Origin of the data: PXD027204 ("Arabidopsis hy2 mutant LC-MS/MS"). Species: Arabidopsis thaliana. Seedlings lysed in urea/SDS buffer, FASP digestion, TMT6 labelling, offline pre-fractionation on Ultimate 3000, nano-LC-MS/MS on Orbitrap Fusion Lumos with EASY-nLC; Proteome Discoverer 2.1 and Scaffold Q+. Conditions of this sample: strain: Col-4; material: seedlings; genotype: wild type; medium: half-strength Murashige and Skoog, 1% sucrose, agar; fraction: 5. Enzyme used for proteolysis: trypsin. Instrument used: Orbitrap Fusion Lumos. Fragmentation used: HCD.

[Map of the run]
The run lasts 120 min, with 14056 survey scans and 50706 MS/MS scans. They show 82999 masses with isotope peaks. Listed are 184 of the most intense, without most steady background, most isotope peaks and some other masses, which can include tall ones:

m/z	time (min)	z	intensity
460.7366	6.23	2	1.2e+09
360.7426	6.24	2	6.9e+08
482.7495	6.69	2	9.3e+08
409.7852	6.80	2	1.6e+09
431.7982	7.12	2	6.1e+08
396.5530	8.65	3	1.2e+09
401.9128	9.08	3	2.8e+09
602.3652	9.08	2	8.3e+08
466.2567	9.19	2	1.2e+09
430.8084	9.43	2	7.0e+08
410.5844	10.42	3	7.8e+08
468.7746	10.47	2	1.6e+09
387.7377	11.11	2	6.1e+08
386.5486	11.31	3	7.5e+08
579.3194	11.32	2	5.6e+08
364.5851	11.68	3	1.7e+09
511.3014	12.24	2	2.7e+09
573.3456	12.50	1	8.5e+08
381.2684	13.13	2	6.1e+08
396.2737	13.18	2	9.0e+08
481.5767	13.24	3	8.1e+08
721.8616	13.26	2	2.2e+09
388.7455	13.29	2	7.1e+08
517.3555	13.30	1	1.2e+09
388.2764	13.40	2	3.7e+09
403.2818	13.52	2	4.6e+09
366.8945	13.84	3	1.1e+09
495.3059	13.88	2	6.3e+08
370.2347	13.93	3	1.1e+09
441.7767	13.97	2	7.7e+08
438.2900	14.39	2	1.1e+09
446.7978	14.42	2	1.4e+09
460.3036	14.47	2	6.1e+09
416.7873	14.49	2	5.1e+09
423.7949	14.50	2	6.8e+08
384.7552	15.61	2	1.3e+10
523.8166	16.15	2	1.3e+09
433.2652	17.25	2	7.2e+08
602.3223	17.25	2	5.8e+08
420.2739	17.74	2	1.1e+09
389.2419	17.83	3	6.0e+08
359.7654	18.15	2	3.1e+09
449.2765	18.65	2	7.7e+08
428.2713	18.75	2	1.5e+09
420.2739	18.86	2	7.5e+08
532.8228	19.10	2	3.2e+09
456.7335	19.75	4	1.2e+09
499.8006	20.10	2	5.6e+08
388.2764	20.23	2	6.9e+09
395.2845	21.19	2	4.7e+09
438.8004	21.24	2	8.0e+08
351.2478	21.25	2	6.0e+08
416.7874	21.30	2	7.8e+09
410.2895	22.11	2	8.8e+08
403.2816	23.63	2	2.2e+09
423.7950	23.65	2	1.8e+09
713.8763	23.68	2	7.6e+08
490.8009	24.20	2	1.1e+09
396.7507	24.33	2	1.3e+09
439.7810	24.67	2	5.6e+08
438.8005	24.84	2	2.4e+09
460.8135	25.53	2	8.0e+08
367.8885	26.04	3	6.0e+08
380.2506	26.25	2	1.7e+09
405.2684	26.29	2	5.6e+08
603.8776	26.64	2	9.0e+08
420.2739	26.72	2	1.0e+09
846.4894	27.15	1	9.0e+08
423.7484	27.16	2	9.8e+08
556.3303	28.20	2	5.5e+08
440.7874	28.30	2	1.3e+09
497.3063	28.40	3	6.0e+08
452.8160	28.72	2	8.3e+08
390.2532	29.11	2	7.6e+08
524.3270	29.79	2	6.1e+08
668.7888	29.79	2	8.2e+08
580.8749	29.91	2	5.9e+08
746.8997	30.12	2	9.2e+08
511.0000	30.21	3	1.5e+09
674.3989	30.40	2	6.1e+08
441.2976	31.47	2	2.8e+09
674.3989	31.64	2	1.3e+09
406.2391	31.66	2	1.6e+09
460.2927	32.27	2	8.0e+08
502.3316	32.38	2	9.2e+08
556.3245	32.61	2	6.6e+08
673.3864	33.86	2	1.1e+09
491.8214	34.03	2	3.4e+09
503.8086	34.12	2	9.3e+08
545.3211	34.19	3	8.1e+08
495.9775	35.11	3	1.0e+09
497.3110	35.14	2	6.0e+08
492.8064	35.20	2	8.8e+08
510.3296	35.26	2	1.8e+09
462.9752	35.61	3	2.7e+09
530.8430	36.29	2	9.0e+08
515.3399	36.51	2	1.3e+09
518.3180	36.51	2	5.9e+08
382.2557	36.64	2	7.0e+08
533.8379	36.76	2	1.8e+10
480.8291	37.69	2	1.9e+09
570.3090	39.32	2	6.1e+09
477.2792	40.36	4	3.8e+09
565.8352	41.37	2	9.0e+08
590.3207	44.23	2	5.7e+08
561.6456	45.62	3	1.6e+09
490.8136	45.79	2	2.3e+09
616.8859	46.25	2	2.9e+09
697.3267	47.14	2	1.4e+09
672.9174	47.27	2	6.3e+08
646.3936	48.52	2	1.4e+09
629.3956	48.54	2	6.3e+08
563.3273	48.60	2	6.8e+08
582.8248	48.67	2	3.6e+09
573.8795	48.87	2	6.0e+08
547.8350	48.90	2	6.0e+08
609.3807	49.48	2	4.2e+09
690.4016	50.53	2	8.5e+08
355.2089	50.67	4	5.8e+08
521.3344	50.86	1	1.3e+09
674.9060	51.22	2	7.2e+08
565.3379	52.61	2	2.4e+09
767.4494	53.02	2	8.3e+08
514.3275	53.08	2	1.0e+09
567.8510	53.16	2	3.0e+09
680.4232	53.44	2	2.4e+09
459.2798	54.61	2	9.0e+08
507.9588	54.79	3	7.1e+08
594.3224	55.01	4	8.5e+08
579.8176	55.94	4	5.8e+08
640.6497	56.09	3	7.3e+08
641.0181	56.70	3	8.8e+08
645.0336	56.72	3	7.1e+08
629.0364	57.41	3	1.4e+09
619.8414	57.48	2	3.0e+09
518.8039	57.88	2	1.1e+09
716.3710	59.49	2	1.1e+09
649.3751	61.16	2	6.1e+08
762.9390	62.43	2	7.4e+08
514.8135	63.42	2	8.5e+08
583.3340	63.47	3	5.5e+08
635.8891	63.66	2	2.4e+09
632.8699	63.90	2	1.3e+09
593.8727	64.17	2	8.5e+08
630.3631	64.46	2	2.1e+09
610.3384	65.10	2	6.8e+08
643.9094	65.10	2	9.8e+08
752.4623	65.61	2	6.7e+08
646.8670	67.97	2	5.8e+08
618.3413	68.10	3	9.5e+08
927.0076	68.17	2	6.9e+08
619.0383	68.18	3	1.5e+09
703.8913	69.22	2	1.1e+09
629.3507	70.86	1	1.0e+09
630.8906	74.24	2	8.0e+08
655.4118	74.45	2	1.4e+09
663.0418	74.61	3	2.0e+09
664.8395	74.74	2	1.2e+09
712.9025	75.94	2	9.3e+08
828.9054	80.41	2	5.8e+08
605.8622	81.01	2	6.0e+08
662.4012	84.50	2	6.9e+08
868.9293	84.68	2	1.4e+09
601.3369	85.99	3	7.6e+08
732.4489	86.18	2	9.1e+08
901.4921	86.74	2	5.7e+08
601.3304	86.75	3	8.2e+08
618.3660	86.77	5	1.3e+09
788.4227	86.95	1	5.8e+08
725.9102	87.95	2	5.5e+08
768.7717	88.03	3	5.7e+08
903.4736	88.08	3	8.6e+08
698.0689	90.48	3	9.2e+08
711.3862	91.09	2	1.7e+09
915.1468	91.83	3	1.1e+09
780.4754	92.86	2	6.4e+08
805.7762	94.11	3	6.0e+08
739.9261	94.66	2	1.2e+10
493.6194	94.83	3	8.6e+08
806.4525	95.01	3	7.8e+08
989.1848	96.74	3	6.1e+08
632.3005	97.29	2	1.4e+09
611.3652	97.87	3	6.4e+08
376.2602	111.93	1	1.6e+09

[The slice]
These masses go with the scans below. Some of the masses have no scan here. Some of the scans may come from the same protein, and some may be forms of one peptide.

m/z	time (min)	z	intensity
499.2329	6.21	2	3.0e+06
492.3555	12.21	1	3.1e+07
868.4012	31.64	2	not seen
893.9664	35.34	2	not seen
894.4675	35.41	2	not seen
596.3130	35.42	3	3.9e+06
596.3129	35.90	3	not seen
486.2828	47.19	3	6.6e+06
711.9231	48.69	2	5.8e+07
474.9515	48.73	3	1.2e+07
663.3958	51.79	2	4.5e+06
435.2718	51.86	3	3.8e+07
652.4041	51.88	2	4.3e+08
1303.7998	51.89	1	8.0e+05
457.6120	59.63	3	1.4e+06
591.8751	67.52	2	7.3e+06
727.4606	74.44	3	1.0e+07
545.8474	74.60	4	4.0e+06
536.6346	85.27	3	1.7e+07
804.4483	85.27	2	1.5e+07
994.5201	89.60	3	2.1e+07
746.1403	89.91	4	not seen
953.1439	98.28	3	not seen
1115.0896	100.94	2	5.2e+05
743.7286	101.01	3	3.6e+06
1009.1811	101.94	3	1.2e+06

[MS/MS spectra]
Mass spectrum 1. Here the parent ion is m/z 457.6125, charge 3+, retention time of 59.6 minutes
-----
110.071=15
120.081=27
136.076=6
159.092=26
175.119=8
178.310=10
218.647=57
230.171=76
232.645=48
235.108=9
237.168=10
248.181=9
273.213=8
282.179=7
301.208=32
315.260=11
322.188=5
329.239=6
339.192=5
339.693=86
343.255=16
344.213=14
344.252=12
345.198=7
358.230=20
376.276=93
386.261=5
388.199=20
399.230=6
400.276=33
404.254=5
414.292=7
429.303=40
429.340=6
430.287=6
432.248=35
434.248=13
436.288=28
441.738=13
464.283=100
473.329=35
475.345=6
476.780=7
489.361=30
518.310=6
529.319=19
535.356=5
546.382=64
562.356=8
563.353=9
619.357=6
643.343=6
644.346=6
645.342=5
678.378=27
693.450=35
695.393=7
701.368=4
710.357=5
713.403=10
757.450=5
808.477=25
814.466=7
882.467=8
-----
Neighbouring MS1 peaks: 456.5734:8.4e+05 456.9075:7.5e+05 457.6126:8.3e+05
Peak annotations: y1 +K[TMT6plex] at 376.28; y2 +L at 489.36; y3 +G at 546.38; y4 +F at 693.45; y5 +D at 808.48; b2 +[TMT6plex]-PH at 464.28; b2++ at 232.65; b3 +V at 563.35; b3++ at 282.18; b4 +D at 678.38; b4++ at 339.69; b6 +FG at 882.47; b6++ at 441.74; a2 at 436.29; a3 at 535.36; imm. H at 110.07; imm. F at 120.08; tag ion at 230.17
Putative peptide: [TMT6plex]-PHVDFGLK[TMT6plex] [secure, 99%]

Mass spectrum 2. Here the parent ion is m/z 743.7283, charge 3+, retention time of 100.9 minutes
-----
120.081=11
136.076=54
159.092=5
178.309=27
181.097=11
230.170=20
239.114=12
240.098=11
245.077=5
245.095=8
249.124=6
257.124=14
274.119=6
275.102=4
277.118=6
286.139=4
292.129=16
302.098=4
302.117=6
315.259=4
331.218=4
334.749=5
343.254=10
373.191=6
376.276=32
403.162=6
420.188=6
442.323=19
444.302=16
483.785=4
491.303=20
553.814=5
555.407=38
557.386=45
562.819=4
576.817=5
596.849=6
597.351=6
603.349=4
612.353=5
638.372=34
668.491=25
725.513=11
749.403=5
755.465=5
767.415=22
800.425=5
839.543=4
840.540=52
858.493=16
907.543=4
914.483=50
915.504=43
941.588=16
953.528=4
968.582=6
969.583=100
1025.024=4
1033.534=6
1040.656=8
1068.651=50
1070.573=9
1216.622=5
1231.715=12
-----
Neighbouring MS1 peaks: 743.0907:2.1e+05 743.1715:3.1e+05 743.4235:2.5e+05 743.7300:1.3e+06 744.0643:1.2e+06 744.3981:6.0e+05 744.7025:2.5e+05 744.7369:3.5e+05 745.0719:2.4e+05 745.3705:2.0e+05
Peak annotations: y1 +K[TMT6plex] at 376.28; y2 +D at 491.30; y3 +F at 638.37; y4 +E at 767.42; y5 +F at 914.48; y7 +GV at 1070.57; b1 +[TMT6plex]-T at 331.22; b2 +I at 444.30; b3 +I at 557.39; b5 +WN[Deamidated] at 858.49; b9 at 1216.62; y4-H2O at 749.40; internal GPM[Oxidation] at 302.12; imm. F at 120.08; imm. W at 159.09; tag ion at 230.17
Putative peptide: [TMT6plex]-TIIWN[Deamidated]GPM[Oxidation]GVFEFDK[TMT6plex] [probable, 95%]

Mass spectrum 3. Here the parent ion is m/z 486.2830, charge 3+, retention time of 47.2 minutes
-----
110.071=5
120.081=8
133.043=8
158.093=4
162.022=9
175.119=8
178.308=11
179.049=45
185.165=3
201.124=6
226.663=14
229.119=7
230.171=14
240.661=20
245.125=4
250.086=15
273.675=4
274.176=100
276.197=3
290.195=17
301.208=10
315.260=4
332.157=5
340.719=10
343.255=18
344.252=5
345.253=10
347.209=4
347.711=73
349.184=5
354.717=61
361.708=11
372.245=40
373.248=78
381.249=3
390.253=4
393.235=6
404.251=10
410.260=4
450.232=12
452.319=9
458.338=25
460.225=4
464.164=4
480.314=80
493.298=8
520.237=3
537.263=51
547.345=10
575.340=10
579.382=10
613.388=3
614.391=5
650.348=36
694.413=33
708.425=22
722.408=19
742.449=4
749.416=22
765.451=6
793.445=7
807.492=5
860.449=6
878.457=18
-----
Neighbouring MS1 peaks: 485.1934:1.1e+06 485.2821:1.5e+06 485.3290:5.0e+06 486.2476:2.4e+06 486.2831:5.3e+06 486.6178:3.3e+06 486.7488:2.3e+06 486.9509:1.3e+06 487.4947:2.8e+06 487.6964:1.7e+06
Peak annotations: y1 +R at 175.12; y3 +SS at 349.18; y4 +T at 450.23; y5 +S at 537.26; y6 +L at 650.35; y7 +V at 749.42; y8 +E at 878.46; b1 +[TMT6plex]-L at 343.26; b2 +H at 480.31; b2++ at 240.66; b3 +V at 579.38; b3++ at 290.20; b4 +E at 708.43; b4++ at 354.72; b5 +V at 807.49; b5++ at 404.25; y1-NH3 at 158.09; y2-NH3 at 245.13; y3-NH3 at 332.16; y5-NH3 at 520.24; y8-H2O at 860.45; a1 at 315.26; a2 at 452.32; internal LS at 201.12; internal VE at 229.12; imm. H at 110.07; tag ion at 230.17
Putative peptide: [TMT6plex]-LHVEVLSTSSR [secure, 99%]

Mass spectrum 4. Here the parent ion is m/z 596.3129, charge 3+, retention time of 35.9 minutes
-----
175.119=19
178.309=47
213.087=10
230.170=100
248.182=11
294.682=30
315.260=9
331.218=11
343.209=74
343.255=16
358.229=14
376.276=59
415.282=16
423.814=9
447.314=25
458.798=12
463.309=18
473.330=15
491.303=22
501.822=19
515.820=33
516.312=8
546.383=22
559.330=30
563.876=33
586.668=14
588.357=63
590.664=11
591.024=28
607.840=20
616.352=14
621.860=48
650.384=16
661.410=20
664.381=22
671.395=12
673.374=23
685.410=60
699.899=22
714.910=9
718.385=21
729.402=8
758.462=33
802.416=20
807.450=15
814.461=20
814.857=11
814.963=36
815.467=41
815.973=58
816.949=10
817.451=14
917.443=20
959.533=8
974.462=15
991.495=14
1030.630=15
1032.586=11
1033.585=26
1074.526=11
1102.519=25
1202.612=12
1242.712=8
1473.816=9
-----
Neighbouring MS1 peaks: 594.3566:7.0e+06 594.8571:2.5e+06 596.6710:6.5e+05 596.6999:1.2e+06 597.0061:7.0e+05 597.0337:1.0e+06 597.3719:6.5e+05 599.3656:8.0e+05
Peak annotations: y1 +K[TMT6plex] at 376.28; y2 +D at 491.30; y3 +P at 588.36; y3++ at 294.68; y4 +P at 685.41; y4++ at 343.21; b1 +[TMT6plex]-T at 331.22; b3 +LD at 559.33; b4 +G at 616.35; b5 +G at 673.37; b6 +E at 802.42; b7 +D at 917.44; b8 +G at 974.46; b9 +Q at 1102.52; a9 at 1074.53; tag ion at 230.17
Putative peptide: [TMT6plex]-TLDGGEDGQPPDK[TMT6plex] [secure, 99%]
Probably co-isolated: [TMT6plex]-K[TMT6plex]LESNPDVAK[TMT6plex] (3+, m/z 596.70): y2 at 447.31; y3 at 546.38; y4 at 661.41; y5 at 758.46; y7 at 959.53; b5 at 1030.63; b7 at 1242.71

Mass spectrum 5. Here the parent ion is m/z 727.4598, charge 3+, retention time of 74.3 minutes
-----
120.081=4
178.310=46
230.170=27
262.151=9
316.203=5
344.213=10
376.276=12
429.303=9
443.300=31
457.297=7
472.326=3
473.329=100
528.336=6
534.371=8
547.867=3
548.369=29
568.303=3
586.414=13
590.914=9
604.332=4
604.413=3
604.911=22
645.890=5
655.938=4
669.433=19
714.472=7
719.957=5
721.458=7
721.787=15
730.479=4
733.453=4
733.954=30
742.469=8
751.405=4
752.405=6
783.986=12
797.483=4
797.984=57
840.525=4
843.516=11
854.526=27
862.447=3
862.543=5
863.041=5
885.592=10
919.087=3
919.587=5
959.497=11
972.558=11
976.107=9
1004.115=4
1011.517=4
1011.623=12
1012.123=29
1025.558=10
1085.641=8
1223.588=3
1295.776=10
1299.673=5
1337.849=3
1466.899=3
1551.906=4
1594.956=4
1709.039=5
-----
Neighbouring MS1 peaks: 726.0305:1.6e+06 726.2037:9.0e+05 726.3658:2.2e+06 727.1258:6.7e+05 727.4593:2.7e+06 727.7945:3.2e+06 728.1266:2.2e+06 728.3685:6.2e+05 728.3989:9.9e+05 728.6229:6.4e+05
Peak annotations: y1 +K[TMT6plex] at 376.28; y2 +P at 473.33; y3 +I at 586.41; y4 +Q at 714.47; y5 +E at 843.52; y6 +E at 972.56; y7 +I at 1085.64; y9 +PI at 1295.78; y11++ +AK[TMT6plex] at 862.54; y12++ +I at 919.09; b1 +[TMT6plex]-N at 344.21; b2 +I at 457.30; b3 +A at 528.34; b4 +K[TMT6plex] at 885.59; b4++ at 443.30; b6++ +PI at 548.37; b7++ +I at 604.91; b8 +E at 1337.85; b8++ at 669.43; b9 +E at 1466.90; b9++ at 733.95; b10 +Q at 1594.96; b10++ at 797.98; b11++ +I at 854.53; a2 at 429.30; p-H2O+++ at 721.46; p-NH3+++ at 721.79; tag ion at 230.17; y11++ 13C at 863.04; y12++ 13C at 919.59
Putative peptide: [TMT6plex]-NIAK[TMT6plex]PIIEEQIPK[TMT6plex] [secure, 99%]

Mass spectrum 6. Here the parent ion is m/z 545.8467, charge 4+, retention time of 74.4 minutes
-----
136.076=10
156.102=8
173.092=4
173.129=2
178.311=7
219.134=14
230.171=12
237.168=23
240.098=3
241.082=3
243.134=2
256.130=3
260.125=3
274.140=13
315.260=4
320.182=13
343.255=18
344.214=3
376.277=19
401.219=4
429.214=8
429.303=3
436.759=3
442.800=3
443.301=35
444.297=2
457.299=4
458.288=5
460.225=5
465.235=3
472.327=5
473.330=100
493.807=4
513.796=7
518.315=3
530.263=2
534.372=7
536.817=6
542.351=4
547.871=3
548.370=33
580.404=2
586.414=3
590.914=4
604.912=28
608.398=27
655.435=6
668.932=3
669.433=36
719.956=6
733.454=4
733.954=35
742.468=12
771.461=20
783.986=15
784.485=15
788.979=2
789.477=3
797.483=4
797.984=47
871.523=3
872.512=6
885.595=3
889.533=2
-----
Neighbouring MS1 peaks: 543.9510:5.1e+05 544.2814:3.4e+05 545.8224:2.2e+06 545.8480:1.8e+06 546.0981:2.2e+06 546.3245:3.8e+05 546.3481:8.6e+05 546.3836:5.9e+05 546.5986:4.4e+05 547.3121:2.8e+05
Same neutral mass as scan 5, at another charge and at about the same time. Shared peaks include scan 5's b6++, b7++, b8++, b9++, b10++, y1, y2 and y3.
Peak annotations: y1 +K[TMT6plex] at 376.28; y2 +P at 473.33; y2++ at 237.17; y3 +I at 586.41; b1 +[TMT6plex]-N at 344.21; b2 +I at 457.30; b4 +AK[TMT6plex] at 885.60; b4++ at 443.30; b6++ +PI at 548.37; b7++ +I at 604.91; b8++ +E at 669.43; b9++ +E at 733.95; b10++ +Q at 797.98; b10-H2O++ at 788.98; b10-NH3++ at 789.48; a2 at 429.30; internal IE at 243.13; tag ion at 230.17
Putative peptide: [TMT6plex]-NIAK[TMT6plex]PIIEEQIPK[TMT6plex] [secure, 99%]

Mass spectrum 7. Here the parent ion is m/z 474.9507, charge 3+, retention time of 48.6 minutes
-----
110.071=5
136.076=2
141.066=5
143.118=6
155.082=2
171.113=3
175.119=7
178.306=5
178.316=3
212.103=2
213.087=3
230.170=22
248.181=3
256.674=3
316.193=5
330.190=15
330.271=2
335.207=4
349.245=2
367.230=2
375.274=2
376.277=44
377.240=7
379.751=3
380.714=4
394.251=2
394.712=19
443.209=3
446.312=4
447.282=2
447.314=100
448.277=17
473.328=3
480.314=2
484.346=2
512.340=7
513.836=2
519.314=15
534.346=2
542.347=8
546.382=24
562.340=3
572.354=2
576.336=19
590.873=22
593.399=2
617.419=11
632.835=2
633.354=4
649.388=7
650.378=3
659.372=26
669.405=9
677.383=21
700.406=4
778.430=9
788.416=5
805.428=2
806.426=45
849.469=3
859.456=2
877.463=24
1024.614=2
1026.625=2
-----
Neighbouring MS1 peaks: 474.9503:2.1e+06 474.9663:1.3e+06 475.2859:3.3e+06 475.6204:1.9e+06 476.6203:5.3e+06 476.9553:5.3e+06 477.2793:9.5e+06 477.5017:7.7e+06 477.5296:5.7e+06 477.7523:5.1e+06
Peak annotations: y1 +K[TMT6plex] at 376.28; y2 +A at 447.31; y3 +V at 546.38; y4 +A at 617.42; b1 +[TMT6plex]-F at 377.24; b2 +A at 448.28; b3 +A at 519.31; b4 +G at 576.34; b5 +T at 677.38; b6 +E at 806.43; b7 +A at 877.46; b5-H2O at 659.37; b6-H2O at 788.42; b7-H2O at 859.46; a1 at 349.25; a5 at 649.39; a6 at 778.43; a7 at 849.47; internal AV-CO at 143.12; internal AV at 171.11; tag ion at 230.17
Putative peptide: [TMT6plex]-FAAGTEAVAK[TMT6plex] [secure, 99%]

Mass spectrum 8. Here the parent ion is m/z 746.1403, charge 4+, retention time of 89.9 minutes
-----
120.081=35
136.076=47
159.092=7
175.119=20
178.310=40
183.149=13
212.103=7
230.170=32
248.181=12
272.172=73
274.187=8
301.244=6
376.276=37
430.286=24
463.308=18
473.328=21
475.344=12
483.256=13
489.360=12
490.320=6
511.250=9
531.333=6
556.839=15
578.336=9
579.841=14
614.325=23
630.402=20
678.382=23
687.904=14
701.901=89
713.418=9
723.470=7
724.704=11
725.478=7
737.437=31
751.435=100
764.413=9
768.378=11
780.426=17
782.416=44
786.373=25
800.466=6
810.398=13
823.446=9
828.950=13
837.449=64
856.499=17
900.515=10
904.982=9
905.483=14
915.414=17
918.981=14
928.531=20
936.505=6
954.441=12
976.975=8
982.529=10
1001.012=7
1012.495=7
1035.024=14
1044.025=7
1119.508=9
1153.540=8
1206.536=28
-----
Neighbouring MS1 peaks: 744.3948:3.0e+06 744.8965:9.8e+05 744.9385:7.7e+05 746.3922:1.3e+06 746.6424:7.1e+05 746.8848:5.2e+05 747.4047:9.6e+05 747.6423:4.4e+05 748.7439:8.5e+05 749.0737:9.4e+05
Peak annotations: y1 +R at 175.12; y2 +P at 272.17; y5 +LND at 614.33; y7 +PA at 782.42; y9 +SL at 982.53; b6++ at 556.84; b9++ +GGE at 678.38; b11++ +FG at 780.43; b12++ +N at 837.45; b13++ +Y at 918.98; b15++ +YS at 1044.03; y9-NH3++ at 483.26; b5-H2O++ at 490.32; b15-H2O++ at 1035.02; internal PALND at 511.25; imm. F at 120.08; imm. Y at 136.08; tag ion at 230.17
Putative peptide: [TMT6plex]-ALEK[TMT6plex]PDGGEFGNYYSLPALNDPR [secure, 99%]

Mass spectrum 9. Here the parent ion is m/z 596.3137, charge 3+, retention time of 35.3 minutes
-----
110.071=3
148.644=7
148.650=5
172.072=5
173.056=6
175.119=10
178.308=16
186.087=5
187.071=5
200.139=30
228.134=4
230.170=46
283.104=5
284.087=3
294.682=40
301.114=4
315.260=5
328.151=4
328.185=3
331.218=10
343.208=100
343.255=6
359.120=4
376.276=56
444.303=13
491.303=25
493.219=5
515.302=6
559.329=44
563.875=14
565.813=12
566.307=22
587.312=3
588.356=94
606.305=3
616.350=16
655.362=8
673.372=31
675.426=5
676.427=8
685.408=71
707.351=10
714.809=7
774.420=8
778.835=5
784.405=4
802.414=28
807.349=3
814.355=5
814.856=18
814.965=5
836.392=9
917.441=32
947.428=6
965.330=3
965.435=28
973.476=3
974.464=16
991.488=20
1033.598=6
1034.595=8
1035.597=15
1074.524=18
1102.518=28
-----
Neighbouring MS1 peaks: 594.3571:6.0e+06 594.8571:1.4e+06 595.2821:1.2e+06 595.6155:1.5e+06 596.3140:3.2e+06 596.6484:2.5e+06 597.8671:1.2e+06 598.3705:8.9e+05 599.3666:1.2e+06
Same precursor as scan 4. Recurring here: scan 4's b8, b9, y1, y2, y3, y3++, y4 and y4++.
Peak annotations: y1 +K[TMT6plex] at 376.28; y2 +D at 491.30; y3 +P at 588.36; y3++ at 294.68; y4 +P at 685.41; y4++ at 343.21; b1 +[TMT6plex]-T at 331.22; b2 +L at 444.30; b3 +D at 559.33; b4 +G at 616.35; b5 +G at 673.37; b6 +E at 802.41; b7 +D at 917.44; b8 +G at 974.46; b9 +Q at 1102.52; b5-H2O at 655.36; b6-H2O at 784.41; a6 at 774.42; a9 at 1074.52; internal DG at 173.06; internal GQ at 186.09; internal GE at 187.07; internal DGQ at 301.11; internal DGGE at 359.12; tag ion at 230.17
Putative peptide: [TMT6plex]-TLDGGEDGQPPDK[TMT6plex] [secure, 99%]

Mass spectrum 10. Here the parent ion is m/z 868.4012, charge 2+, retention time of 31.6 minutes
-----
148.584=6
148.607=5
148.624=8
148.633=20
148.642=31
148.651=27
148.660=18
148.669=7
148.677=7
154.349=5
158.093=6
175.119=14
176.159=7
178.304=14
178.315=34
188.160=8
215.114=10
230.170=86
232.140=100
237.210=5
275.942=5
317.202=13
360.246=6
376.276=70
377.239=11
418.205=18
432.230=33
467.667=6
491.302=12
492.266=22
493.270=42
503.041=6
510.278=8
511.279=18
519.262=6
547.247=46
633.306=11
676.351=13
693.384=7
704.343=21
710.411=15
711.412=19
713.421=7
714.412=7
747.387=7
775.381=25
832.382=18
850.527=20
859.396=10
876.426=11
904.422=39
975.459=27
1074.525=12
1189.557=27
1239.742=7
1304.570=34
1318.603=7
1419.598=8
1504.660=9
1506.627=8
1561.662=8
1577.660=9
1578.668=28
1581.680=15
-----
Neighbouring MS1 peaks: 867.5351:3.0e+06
Peak annotations: y1 +R at 175.12; y2 +G at 232.14; y4 +AN[Deamidated] at 418.21; y5 +E at 547.25; y8 +AVD at 832.38; y14 at 1304.57; y15 +D at 1419.60; b1 +[TMT6plex]-S at 317.20; b2 +D at 432.23; b3 +S at 519.26; b5 +GG at 633.31; b6 +A at 704.34; b7 +A at 775.38; b8 +E at 904.42; b9 +A at 975.46; b10 +V at 1074.53; b11 +D at 1189.56; b12 +E at 1318.60; b14 +AN[Deamidated] at 1504.66; y1-NH3 at 158.09; y2-NH3 at 215.11; a6 at 676.35; a7 at 747.39; a8 at 876.43; p-H2O++ at 859.40; tag ion at 230.17
Putative peptide: [TMT6plex]-SDSGGAAEAVDEAN[Deamidated]GR [secure, 99%]

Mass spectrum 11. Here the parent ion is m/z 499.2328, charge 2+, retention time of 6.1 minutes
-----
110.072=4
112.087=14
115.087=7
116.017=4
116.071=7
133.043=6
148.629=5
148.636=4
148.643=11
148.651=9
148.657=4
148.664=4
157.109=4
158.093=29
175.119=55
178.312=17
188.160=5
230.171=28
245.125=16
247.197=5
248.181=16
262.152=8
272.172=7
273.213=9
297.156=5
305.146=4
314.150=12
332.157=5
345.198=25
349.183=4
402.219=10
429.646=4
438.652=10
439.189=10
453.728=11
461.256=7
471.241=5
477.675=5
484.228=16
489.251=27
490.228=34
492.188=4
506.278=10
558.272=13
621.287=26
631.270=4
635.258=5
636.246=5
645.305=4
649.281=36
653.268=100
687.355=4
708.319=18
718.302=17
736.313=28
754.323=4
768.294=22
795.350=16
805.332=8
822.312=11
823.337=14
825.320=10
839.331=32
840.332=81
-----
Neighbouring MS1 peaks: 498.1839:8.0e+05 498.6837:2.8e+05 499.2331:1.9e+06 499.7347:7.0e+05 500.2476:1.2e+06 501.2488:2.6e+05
Peak annotations: y1 +R at 175.12; y2 +S at 262.15; y3 +S at 349.18; y6 +GSC[Carbamidomethyl] at 653.27; b1 +[TMT6plex]-D at 345.20; b2 +G at 402.22; b3 +S at 489.25; b4 +C[Carbamidomethyl] at 649.28; b5 +S at 736.31; y1-H2O at 157.11; y1-NH3 at 158.09; y2-NH3 at 245.13; y3-NH3 at 332.16; y4-NH3 at 492.19; y6-H2O at 635.26; y6-NH3 at 636.25; b3-H2O at 471.24; b4-H2O at 631.27; b5-H2O at 718.30; b6-H2O at 805.33; a3 at 461.26; a4 at 621.29; a5 at 708.32; p-H2O++ at 490.23; imm. R-NH3 at 112.09; imm. C(cam) at 133.04; tag ion at 230.17
Putative peptide: [TMT6plex]-DGSC[Carbamidomethyl]SSR [secure, 99%]

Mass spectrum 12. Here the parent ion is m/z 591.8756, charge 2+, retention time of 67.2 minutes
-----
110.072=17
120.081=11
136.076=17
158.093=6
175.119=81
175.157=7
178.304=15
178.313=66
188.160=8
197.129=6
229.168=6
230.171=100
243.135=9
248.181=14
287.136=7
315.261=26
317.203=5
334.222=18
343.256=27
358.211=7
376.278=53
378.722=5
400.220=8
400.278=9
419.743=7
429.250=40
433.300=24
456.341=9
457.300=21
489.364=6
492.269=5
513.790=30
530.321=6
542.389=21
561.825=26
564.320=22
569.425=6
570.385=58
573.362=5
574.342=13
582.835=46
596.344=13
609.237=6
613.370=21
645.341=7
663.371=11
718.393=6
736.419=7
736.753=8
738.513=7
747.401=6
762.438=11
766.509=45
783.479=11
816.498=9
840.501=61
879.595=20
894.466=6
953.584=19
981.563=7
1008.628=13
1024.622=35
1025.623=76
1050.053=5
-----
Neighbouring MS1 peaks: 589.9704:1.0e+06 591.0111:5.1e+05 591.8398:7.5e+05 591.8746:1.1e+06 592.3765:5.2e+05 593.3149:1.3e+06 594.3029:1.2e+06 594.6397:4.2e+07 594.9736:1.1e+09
Peak annotations: y1 +R at 175.12; y5 at 613.37; y7 +GI at 783.48; y8 +G at 840.50; b1 +[TMT6plex]-I at 343.26; b2 +G at 400.28; b3 +G at 457.30; b4 +I at 570.39; b6 +PV at 766.51; b7 +I at 879.60; b8 +E at 1008.63; y1-NH3 at 158.09; y2-NH3 at 287.14; y3-NH3 at 400.22; y5-NH3 at 596.34; a1 at 315.26; a4 at 542.39; a6 at 738.51; tag ion at 230.17
Putative peptide: [TMT6plex]-IGGIPVIER [secure, 99%]

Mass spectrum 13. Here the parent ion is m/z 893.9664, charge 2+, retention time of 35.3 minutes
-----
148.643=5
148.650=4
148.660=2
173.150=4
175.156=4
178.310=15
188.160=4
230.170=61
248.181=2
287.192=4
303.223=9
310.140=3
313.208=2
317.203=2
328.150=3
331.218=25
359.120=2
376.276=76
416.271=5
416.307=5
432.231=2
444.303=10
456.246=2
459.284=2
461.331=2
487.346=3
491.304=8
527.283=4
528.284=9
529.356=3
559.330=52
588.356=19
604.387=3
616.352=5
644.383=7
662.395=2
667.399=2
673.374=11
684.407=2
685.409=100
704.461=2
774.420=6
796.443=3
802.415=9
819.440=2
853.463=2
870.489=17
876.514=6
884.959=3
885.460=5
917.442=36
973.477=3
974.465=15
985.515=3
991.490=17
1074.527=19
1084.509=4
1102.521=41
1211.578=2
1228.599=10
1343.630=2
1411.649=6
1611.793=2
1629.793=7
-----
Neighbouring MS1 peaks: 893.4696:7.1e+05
Same neutral mass as scan 9, at another charge and at about the same time. Recurring here: scan 9's b6, b7, b8, b9, y1, y2, y3 and y4.
Peak annotations: y1 +K[TMT6plex] at 376.28; y2 +D at 491.30; y3 +P at 588.36; y4 +P at 685.41; y6 +GQ at 870.49; y7 +D at 985.52; y10 +GGE at 1228.60; y11 +D at 1343.63; b1 +[TMT6plex]-T at 331.22; b2 +L at 444.30; b3 +D at 559.33; b4 +G at 616.35; b5 +G at 673.37; b6 +E at 802.42; b7 +D at 917.44; b8 +G at 974.47; b9 +Q at 1102.52; b12 +PPD at 1411.65; y4-H2O at 667.40; y5-NH3 at 796.44; y6-NH3 at 853.46; y10-NH3 at 1211.58; b9-H2O at 1084.51; a1 at 303.22; a2 at 416.31; a6 at 774.42; a9 at 1074.53; p-H2O++ at 884.96; p-NH3++ at 885.46; internal PPD at 310.14; internal DGGE at 359.12; tag ion at 230.17
Putative peptide: [TMT6plex]-TLDGGEDGQPPDK[TMT6plex] [secure, 99%]

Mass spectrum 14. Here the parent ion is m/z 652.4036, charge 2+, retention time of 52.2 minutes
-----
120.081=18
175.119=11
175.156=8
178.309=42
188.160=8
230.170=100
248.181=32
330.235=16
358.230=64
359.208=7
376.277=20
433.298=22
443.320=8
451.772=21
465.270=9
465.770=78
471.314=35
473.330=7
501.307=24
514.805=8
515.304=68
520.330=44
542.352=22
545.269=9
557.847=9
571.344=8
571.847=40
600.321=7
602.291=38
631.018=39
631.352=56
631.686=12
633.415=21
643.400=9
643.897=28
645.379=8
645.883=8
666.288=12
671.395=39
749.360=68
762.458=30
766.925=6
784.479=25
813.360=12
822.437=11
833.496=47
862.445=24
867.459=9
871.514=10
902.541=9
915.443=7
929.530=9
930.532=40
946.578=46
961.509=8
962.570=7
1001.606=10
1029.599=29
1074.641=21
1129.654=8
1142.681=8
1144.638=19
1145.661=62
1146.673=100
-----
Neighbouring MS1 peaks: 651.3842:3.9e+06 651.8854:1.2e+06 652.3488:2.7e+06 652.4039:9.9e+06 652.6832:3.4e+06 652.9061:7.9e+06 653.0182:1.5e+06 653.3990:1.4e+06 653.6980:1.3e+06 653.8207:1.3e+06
Peak annotations: y1 +K[TMT6plex] at 376.28; y2 +G at 433.30; y3 +S at 520.33; y4 +L at 633.42; y5 +E at 762.46; y6 +A at 833.50; y7 +L at 946.58; b1 +[TMT6plex]-Q at 358.23; b2 +L at 471.31; b3 +A at 542.35; b4 +E at 671.40; b5 +L at 784.48; b6 +S at 871.51; a1 at 330.24; a2 at 443.32; p-H2O++ at 643.40; p-NH3++ at 643.90; tag ion at 230.17
Putative peptide: [TMT6plex]-QLAELSGK[TMT6plex] [secure, 99%]

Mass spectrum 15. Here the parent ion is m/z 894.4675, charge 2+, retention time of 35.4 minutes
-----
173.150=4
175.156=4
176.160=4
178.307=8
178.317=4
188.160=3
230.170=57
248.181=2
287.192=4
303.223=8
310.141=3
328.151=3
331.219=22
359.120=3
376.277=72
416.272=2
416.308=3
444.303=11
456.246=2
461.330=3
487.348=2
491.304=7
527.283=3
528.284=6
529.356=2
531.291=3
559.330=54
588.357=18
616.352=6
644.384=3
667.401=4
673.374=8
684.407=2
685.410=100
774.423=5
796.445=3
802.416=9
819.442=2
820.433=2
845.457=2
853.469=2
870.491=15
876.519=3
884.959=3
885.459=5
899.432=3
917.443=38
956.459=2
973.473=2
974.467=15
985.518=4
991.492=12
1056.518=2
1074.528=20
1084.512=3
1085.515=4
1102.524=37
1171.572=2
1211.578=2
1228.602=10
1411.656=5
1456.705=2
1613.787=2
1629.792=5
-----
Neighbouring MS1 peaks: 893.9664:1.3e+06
Peak annotations: y1 +K[TMT6plex] at 376.28; y2 +D at 491.30; y3 +P at 588.36; y4 +P at 685.41; y6 +GQ at 870.49; y7 +D at 985.52; y9 +GE at 1171.57; y10 +G at 1228.60; y12 +LD at 1456.71; b1 +[TMT6plex]-T at 331.22; b2 +L at 444.30; b3 +D at 559.33; b4 +G at 616.35; b5 +G at 673.37; b6 +E at 802.42; b7 +D at 917.44; b8 +G at 974.47; b9 +Q at 1102.52; b12 +PPD at 1411.66; y4-H2O at 667.40; y5-NH3 at 796.45; y6-NH3 at 853.47; y10-NH3 at 1211.58; b7-H2O at 899.43; b8-H2O at 956.46; b9-H2O at 1084.51; a1 at 303.22; a2 at 416.31; a6 at 774.42; a9 at 1074.53; p-H2O++ at 884.96; p-NH3++ at 885.46; internal PPD at 310.14; internal DGGE at 359.12; tag ion at 230.17; b9-H2O 13C at 1085.52
Putative peptide: [TMT6plex]-TLDGGEDGQPPDK[TMT6plex] at M+1 [secure, 99%]

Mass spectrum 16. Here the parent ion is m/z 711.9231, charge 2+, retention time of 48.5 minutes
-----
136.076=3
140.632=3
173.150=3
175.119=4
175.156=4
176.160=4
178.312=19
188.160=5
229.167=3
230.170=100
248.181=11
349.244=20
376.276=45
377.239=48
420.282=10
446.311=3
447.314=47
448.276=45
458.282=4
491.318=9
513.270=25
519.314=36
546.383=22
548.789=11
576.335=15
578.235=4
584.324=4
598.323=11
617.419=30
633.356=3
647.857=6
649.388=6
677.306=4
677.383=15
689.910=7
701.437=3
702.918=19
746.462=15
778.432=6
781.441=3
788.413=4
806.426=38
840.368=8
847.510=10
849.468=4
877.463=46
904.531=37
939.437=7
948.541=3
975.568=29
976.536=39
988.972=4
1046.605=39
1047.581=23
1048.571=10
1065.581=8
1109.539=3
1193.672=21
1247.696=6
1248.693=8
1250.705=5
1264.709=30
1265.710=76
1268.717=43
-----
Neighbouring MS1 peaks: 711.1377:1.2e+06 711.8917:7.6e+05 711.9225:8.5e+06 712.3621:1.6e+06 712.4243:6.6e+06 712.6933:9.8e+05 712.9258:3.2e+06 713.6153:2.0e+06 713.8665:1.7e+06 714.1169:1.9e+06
Same neutral mass as scan 7, in a different charge state and at about the same time. Shared peaks include that scan's b4, b5, b6, b7, y1, y2, y3 and y4.
Peak annotations: y1 +K[TMT6plex] at 376.28; y2 +A at 447.31; y3 +V at 546.38; y4 +A at 617.42; y5 +E at 746.46; y6 +T at 847.51; y7 +G at 904.53; y8 +A at 975.57; y9 +A at 1046.61; b1 +[TMT6plex]-F at 377.24; b2 +A at 448.28; b3 +A at 519.31; b4 +G at 576.34; b5 +T at 677.38; b6 +E at 806.43; b7 +A at 877.46; b8 +V at 976.54; b6-H2O at 788.41; a1 at 349.24; a2 at 420.28; a3 at 491.32; a5 at 649.39; a6 at 778.43; a7 at 849.47; a8 at 948.54; p-H2O++ at 702.92; tag ion at 230.17
Putative peptide: [TMT6plex]-FAAGTEAVAK[TMT6plex] [secure, 99%]

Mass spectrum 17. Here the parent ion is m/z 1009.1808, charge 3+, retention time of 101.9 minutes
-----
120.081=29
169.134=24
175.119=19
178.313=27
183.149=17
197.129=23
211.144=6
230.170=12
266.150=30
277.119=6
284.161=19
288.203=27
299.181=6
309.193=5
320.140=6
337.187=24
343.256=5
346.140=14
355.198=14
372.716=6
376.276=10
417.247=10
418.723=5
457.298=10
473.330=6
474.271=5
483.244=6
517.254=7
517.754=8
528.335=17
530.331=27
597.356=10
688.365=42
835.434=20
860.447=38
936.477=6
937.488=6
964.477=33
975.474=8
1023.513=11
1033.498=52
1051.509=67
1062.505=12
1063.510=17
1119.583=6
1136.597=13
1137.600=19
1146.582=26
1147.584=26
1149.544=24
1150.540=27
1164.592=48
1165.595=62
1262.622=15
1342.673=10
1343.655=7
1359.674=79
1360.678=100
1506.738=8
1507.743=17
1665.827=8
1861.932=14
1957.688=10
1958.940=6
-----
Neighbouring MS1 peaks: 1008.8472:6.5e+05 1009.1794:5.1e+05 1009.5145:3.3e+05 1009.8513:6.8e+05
Peak annotations: y1 +R at 175.12; y2 +I at 288.20; y3 +E at 417.25; y4 +I at 530.33; y7 +SQD at 860.45; y8 +D at 975.47; y9 +S at 1062.51; y10 +S at 1149.54; y11 +L at 1262.62; y12 +P at 1359.67; y13 +F at 1506.74; b1 +[TMT6plex]-L at 343.26; b2 +N at 457.30; b3 +A at 528.34; b4 +C[Carbamidomethyl] at 688.37; b5 +F at 835.43; b6 +E at 964.48; b7 +S at 1051.51; b8 +I at 1164.59; b7-H2O at 1033.50; b8-H2O at 1146.58; a6 at 936.48; a7 at 1023.51; a8 at 1136.60; internal PV-CO at 169.13; internal IP-CO at 183.15; internal PV at 197.13; internal IP at 211.14; internal PVS-H2O at 266.15; internal FE at 277.12; internal PVS at 284.16; internal PVSA at 355.20; imm. F at 120.08; tag ion at 230.17; a6 13C at 937.49; y9 13C at 1063.51; a8 13C at 1137.60; b8-H2O 13C at 1147.58; y10 13C at 1150.54; b8 13C at 1165.60; y12 13C at 1360.68; y13 13C at 1507.74
Putative peptide: [TMT6plex]-LNAC[Carbamidomethyl]FESIPVSAFPLSSDSQDIEIR at M+1 [secure, 99%]

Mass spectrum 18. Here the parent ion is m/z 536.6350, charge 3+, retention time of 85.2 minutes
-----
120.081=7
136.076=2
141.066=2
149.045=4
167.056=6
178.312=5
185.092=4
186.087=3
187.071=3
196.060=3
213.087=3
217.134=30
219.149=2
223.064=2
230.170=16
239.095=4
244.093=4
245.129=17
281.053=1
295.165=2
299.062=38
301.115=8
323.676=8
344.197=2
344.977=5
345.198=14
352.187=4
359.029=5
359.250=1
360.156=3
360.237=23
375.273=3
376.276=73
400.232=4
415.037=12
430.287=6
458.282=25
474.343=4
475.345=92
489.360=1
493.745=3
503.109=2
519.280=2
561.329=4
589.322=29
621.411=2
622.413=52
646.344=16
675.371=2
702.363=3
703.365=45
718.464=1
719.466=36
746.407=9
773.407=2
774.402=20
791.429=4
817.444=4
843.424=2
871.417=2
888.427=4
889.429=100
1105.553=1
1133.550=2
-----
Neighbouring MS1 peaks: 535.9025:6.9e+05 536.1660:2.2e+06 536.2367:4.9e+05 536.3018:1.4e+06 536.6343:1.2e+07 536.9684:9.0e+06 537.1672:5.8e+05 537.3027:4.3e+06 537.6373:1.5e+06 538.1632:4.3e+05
Peak annotations: y1 +K[TMT6plex] at 376.28; y2 +V at 475.35; y3 +F at 622.41; y4 +P at 719.47; y4++ at 360.24; b1 +[TMT6plex]-D at 345.20; b2 +L at 458.28; b3 +M at 589.32; b4 +G at 646.34; b5 +G at 703.37; b6 +A at 774.40; b7 +D at 889.43; b9 +PF at 1133.55; y1-NH3 at 359.25; b7-H2O at 871.42; a2 at 430.29; a3 at 561.33; a5 at 675.37; a6 at 746.41; a9 at 1105.55; internal DP-CO at 185.09; internal GGA at 186.09; internal AD at 187.07; internal DP at 213.09; internal PF-CO at 217.13; internal GAD at 244.09; internal PF at 245.13; internal GGAD at 301.12; internal PFV at 344.20; internal DPF at 360.16; imm. F at 120.08; tag ion at 230.17
Putative peptide: [TMT6plex]-DLMGGADPFVK[TMT6plex] [secure, 99%]

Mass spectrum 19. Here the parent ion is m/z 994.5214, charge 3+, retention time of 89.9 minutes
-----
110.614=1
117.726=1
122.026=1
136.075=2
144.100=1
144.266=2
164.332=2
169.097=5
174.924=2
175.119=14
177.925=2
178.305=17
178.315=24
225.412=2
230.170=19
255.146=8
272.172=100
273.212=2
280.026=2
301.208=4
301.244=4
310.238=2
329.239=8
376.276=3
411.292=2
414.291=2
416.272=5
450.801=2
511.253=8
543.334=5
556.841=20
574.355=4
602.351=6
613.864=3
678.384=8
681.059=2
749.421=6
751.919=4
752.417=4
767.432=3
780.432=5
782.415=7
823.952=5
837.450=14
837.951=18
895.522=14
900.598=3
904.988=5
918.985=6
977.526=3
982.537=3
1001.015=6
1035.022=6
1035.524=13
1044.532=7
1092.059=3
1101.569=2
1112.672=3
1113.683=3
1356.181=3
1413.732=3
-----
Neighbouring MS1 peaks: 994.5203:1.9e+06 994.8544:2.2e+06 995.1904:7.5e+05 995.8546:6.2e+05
Same neutral mass as scan 8, in a different charge state and at about the same time. Recurring here: scan 8's b9++, b11++, b12++, b13++, y1, y2, y7 and y9.
Peak annotations: y1 +R at 175.12; y2 +P at 272.17; y7 at 782.42; y9 +SL at 982.54; b1 +[TMT6plex]-A at 301.21; b2 +L at 414.29; b3 +E at 543.33; b4 +K[TMT6plex] at 900.60; b4++ at 450.80; b6 +PD at 1112.67; b6++ at 556.84; b8++ +GG at 613.86; b9++ +E at 678.38; b10++ +F at 751.92; b11++ +G at 780.43; b12++ +N at 837.45; b13++ +Y at 918.99; y2-NH3 at 255.15; b15-H2O++ at 1035.02; b15-NH3++ at 1035.52; b16-NH3++ at 1092.06; a1 at 273.21; internal PA at 169.10; internal PALND at 511.25; imm. Y at 136.08; tag ion at 230.17; b10++ 13C at 752.42; b12++ 13C at 837.95; b6 13C at 1113.68
Putative peptide: [TMT6plex]-ALEK[TMT6plex]PDGGEFGNYYSLPALNDPR [secure, 99%]

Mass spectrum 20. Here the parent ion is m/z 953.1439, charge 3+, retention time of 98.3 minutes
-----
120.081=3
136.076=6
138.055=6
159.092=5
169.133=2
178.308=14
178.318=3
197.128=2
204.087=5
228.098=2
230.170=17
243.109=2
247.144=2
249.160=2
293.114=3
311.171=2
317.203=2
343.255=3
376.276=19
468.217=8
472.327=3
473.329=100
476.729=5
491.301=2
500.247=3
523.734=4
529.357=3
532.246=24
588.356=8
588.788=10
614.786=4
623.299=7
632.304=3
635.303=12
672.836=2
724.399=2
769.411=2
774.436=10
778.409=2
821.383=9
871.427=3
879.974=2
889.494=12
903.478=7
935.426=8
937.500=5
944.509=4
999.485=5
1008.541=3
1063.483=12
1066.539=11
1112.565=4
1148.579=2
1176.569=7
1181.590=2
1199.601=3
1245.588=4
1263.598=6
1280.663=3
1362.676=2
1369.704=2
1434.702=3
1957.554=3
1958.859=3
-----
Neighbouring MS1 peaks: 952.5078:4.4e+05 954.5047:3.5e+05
Peak annotations: y1 +K[TMT6plex] at 376.28; y2 +P at 473.33; y3 +D at 588.36; y4 +W at 774.44; y5 +E at 903.48; y6 +Y at 1066.54; y8 +TL at 1280.66; b4 at 635.30; b5 +W at 821.38; b6 +N at 935.43; b7 +Q at 1063.48; b8 +L at 1176.57; b9 +S at 1263.60; b10 +V at 1362.68; b6-CH4SO at 871.43; b7-CH4SO at 999.49; b8-CH4SO at 1112.57; b9-CH4SO at 1199.60; b9-H2O at 1245.59; b11-CH4SO at 1369.70; a8 at 1148.58; internal NQ at 243.11; internal YE at 293.11; imm. Y at 136.08; imm. W at 159.09; tag ion at 230.17
Putative peptide: [TMT6plex]-GNSM[Oxidation]WNQLSVASGTLYEWDPK[TMT6plex] [secure, 99%]

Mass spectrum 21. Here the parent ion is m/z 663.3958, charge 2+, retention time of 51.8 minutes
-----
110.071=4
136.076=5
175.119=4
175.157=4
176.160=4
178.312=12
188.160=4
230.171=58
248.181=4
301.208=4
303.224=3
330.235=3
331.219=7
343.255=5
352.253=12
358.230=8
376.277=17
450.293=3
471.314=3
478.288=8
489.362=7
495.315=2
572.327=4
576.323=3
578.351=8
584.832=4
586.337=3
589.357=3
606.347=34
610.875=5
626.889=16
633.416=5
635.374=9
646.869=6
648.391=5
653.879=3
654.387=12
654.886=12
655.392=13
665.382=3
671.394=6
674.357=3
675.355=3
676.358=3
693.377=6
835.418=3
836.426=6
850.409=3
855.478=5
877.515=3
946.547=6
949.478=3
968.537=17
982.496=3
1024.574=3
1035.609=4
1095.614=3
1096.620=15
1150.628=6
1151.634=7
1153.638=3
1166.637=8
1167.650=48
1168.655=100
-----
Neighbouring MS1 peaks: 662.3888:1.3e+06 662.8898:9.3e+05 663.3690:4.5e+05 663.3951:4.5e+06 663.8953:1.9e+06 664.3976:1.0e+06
Peak annotations: y1 +K[TMT6plex] at 376.28; y4 +LSG at 633.42; y6 +AE[Cation:Na] at 855.48; b1 +[TMT6plex]-Q at 358.23; b2 +L at 471.31; b4 +AE[Cation:Na] at 693.38; a1 at 330.24; a4 at 665.38; p-H2O++ at 654.39; p-NH3++ at 654.89; tag ion at 230.17; p-NH3++ 13C at 655.39
Putative peptide: [TMT6plex]-QLAELSGK[TMT6plex] with a sodium ion in place of a proton (+21.982 Da); the site is not settled [outside chance, 35%]

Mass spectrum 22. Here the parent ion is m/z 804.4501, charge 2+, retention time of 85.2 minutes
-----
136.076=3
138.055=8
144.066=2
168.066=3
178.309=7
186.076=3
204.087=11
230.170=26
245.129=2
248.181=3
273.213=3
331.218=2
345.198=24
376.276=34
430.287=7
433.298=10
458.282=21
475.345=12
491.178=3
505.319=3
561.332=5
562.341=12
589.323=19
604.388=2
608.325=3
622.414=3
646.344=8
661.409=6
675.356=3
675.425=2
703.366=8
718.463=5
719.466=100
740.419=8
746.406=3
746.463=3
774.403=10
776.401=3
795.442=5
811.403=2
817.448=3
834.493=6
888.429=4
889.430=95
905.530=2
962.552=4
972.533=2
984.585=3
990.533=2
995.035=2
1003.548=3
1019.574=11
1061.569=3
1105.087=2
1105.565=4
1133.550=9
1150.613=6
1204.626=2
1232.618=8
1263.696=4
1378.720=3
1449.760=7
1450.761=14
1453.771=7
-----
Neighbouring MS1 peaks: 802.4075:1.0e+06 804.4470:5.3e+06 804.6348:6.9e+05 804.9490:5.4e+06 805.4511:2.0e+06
The same neutral mass as scan 18, in a different charge state and at about the same time. Shared peaks include that scan's b5, b6, b7, b9, y1, y2, y3 and y4.
Peak annotations: y1 +K[TMT6plex] at 376.28; y2 +V at 475.35; y3 +F at 622.41; y4 +P at 719.47; y5 +D at 834.49; y6 +A at 905.53; y7 +G at 962.55; y8 +G at 1019.57; y9 +M at 1150.61; y10 +L at 1263.70; b1 +[TMT6plex]-D at 345.20; b2 +L at 458.28; b3 +M at 589.32; b4 +G at 646.34; b5 +G at 703.37; b6 +A at 774.40; b7 +D at 889.43; b9 +PF at 1133.55; b10 +V at 1232.62; a2 at 430.29; a3 at 561.33; a6 at 746.41; a10 at 1204.63; p-H2O++ at 795.44; internal PF at 245.13; tag ion at 230.17
Putative peptide: [TMT6plex]-DLMGGADPFVK[TMT6plex] [secure, 99%]

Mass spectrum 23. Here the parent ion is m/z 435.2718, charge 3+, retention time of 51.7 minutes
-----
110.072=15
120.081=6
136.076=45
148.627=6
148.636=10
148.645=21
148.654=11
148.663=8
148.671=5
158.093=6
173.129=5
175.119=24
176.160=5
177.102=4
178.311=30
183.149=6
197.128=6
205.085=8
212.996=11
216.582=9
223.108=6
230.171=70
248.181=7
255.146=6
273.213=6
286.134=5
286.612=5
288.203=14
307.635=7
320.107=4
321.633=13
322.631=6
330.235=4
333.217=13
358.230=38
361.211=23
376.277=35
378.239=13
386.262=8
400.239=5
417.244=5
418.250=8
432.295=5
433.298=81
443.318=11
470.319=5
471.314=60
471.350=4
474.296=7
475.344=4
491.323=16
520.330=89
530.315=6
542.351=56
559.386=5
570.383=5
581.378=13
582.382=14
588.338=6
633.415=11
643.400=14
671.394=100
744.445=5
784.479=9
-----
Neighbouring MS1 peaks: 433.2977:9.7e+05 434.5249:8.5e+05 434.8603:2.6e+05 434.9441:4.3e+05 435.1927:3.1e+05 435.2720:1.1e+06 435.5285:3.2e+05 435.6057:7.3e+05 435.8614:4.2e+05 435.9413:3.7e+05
Same neutral mass as scan 14, in a different charge state. Recurring here: scan 14's b2, b3, b4, b5, y1, y2, y3 and y4.
Peak annotations: y1 +K[TMT6plex] at 376.28; y2 +G at 433.30; y3 +S at 520.33; y4 +L at 633.42; b1 +[TMT6plex]-Q at 358.23; b2 +L at 471.31; b3 +A at 542.35; b4 +E at 671.39; b5 +L at 784.48; y5-H2O at 744.45; a1 at 330.24; a2 at 443.32; a4 at 643.40; tag ion at 230.17
Putative peptide: [TMT6plex]-QLAELSGK[TMT6plex] [secure, 99%]

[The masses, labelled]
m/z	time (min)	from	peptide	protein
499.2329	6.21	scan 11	[TMT6plex]-DGSC[Carbamidomethyl]SSR	C7A10.410
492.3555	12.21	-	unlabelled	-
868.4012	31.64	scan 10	[TMT6plex]-SDSGGAAEAVDEAN[Deamidated]GR	C7A10.410
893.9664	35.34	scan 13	[TMT6plex]-TLDGGEDGQPPDK[TMT6plex]	SYT1
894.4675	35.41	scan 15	[TMT6plex]-TLDGGEDGQPPDK[TMT6plex] at M+1	SYT1
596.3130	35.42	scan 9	[TMT6plex]-TLDGGEDGQPPDK[TMT6plex]	SYT1
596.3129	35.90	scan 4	[TMT6plex]-TLDGGEDGQPPDK[TMT6plex]	SYT1
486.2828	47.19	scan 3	[TMT6plex]-LHVEVLSTSSR	SYT1
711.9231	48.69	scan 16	[TMT6plex]-FAAGTEAVAK[TMT6plex]	PGK3
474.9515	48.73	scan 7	[TMT6plex]-FAAGTEAVAK[TMT6plex]	PGK3
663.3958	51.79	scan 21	[TMT6plex]-QLAELSGK[TMT6plex], carrying a sodium ion in place of a proton (+21.982 Da) at an undetermined site (only a guess)	PGK3, if the peptide is right
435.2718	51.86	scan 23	[TMT6plex]-QLAELSGK[TMT6plex]	PGK3
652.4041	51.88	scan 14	[TMT6plex]-QLAELSGK[TMT6plex]	PGK3
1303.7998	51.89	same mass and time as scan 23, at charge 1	[TMT6plex]-QLAELSGK[TMT6plex]	PGK3
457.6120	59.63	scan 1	[TMT6plex]-PHVDFGLK[TMT6plex]	SYT1 (or a close relative)
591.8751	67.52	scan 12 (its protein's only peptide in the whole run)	[TMT6plex]-IGGIPVIER	KING1 (rests on one peptide)
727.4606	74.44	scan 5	[TMT6plex]-NIAK[TMT6plex]PIIEEQIPK[TMT6plex]	SYT1
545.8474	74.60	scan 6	[TMT6plex]-NIAK[TMT6plex]PIIEEQIPK[TMT6plex]	SYT1
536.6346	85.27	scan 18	[TMT6plex]-DLMGGADPFVK[TMT6plex]	SYT1
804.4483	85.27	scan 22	[TMT6plex]-DLMGGADPFVK[TMT6plex]	SYT1
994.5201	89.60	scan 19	[TMT6plex]-ALEK[TMT6plex]PDGGEFGNYYSLPALNDPR	ACO1
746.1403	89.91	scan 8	[TMT6plex]-ALEK[TMT6plex]PDGGEFGNYYSLPALNDPR	ACO1
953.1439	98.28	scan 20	[TMT6plex]-GNSM[Oxidation]WNQLSVASGTLYEWDPK[TMT6plex]	ACO1
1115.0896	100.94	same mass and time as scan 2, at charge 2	[TMT6plex]-TIIWN[Deamidated]GPM[Oxidation]GVFEFDK[TMT6plex]	PGK3
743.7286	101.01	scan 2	[TMT6plex]-TIIWN[Deamidated]GPM[Oxidation]GVFEFDK[TMT6plex]	PGK3
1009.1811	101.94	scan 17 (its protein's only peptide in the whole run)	[TMT6plex]-LNAC[Carbamidomethyl]FESIPVSAFPLSSDSQDIEIR at M+1	KING1 (rests on one peptide)

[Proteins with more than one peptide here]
- Scans 1, 3, 4, 5, 6, 9, 13, 15, 18 and 22: 5 peptides of Synaptotagmin-1 (SYT1, Q9SKR2). These scans cover residues 95-107, 203-210, 276-286, 367-379 and 481-491 of its 541 residues. 1 of the peptides could also come from a close relative.
- Scans 2, 7, 14, 16 and 23: 3 peptides of Phosphoglycerate kinase 3, cytosolic (PGK3, Q9SAJ4). These scans cover residues 317-349 of its 401 residues. Scan 21 may belong here too.
- Scans 8, 19 and 20: 2 peptides of Aconitate hydratase 1 (ACO1, Q42560). These scans cover residues 13-35 and 623-643 of its 898 residues.
- Scans 10 and 11: 2 peptides of MAP3K-like protein kinase (C7A10.410, O23190). These scans cover residues 567-573 and 636-651 of its 799 residues.
- Scans 12 and 17: 2 peptides of SNF1-related protein kinase regulatory subunit gamma-1 (KING1, Q8LBB2). These scans cover residues 49-73 and 289-297 of its 424 residues.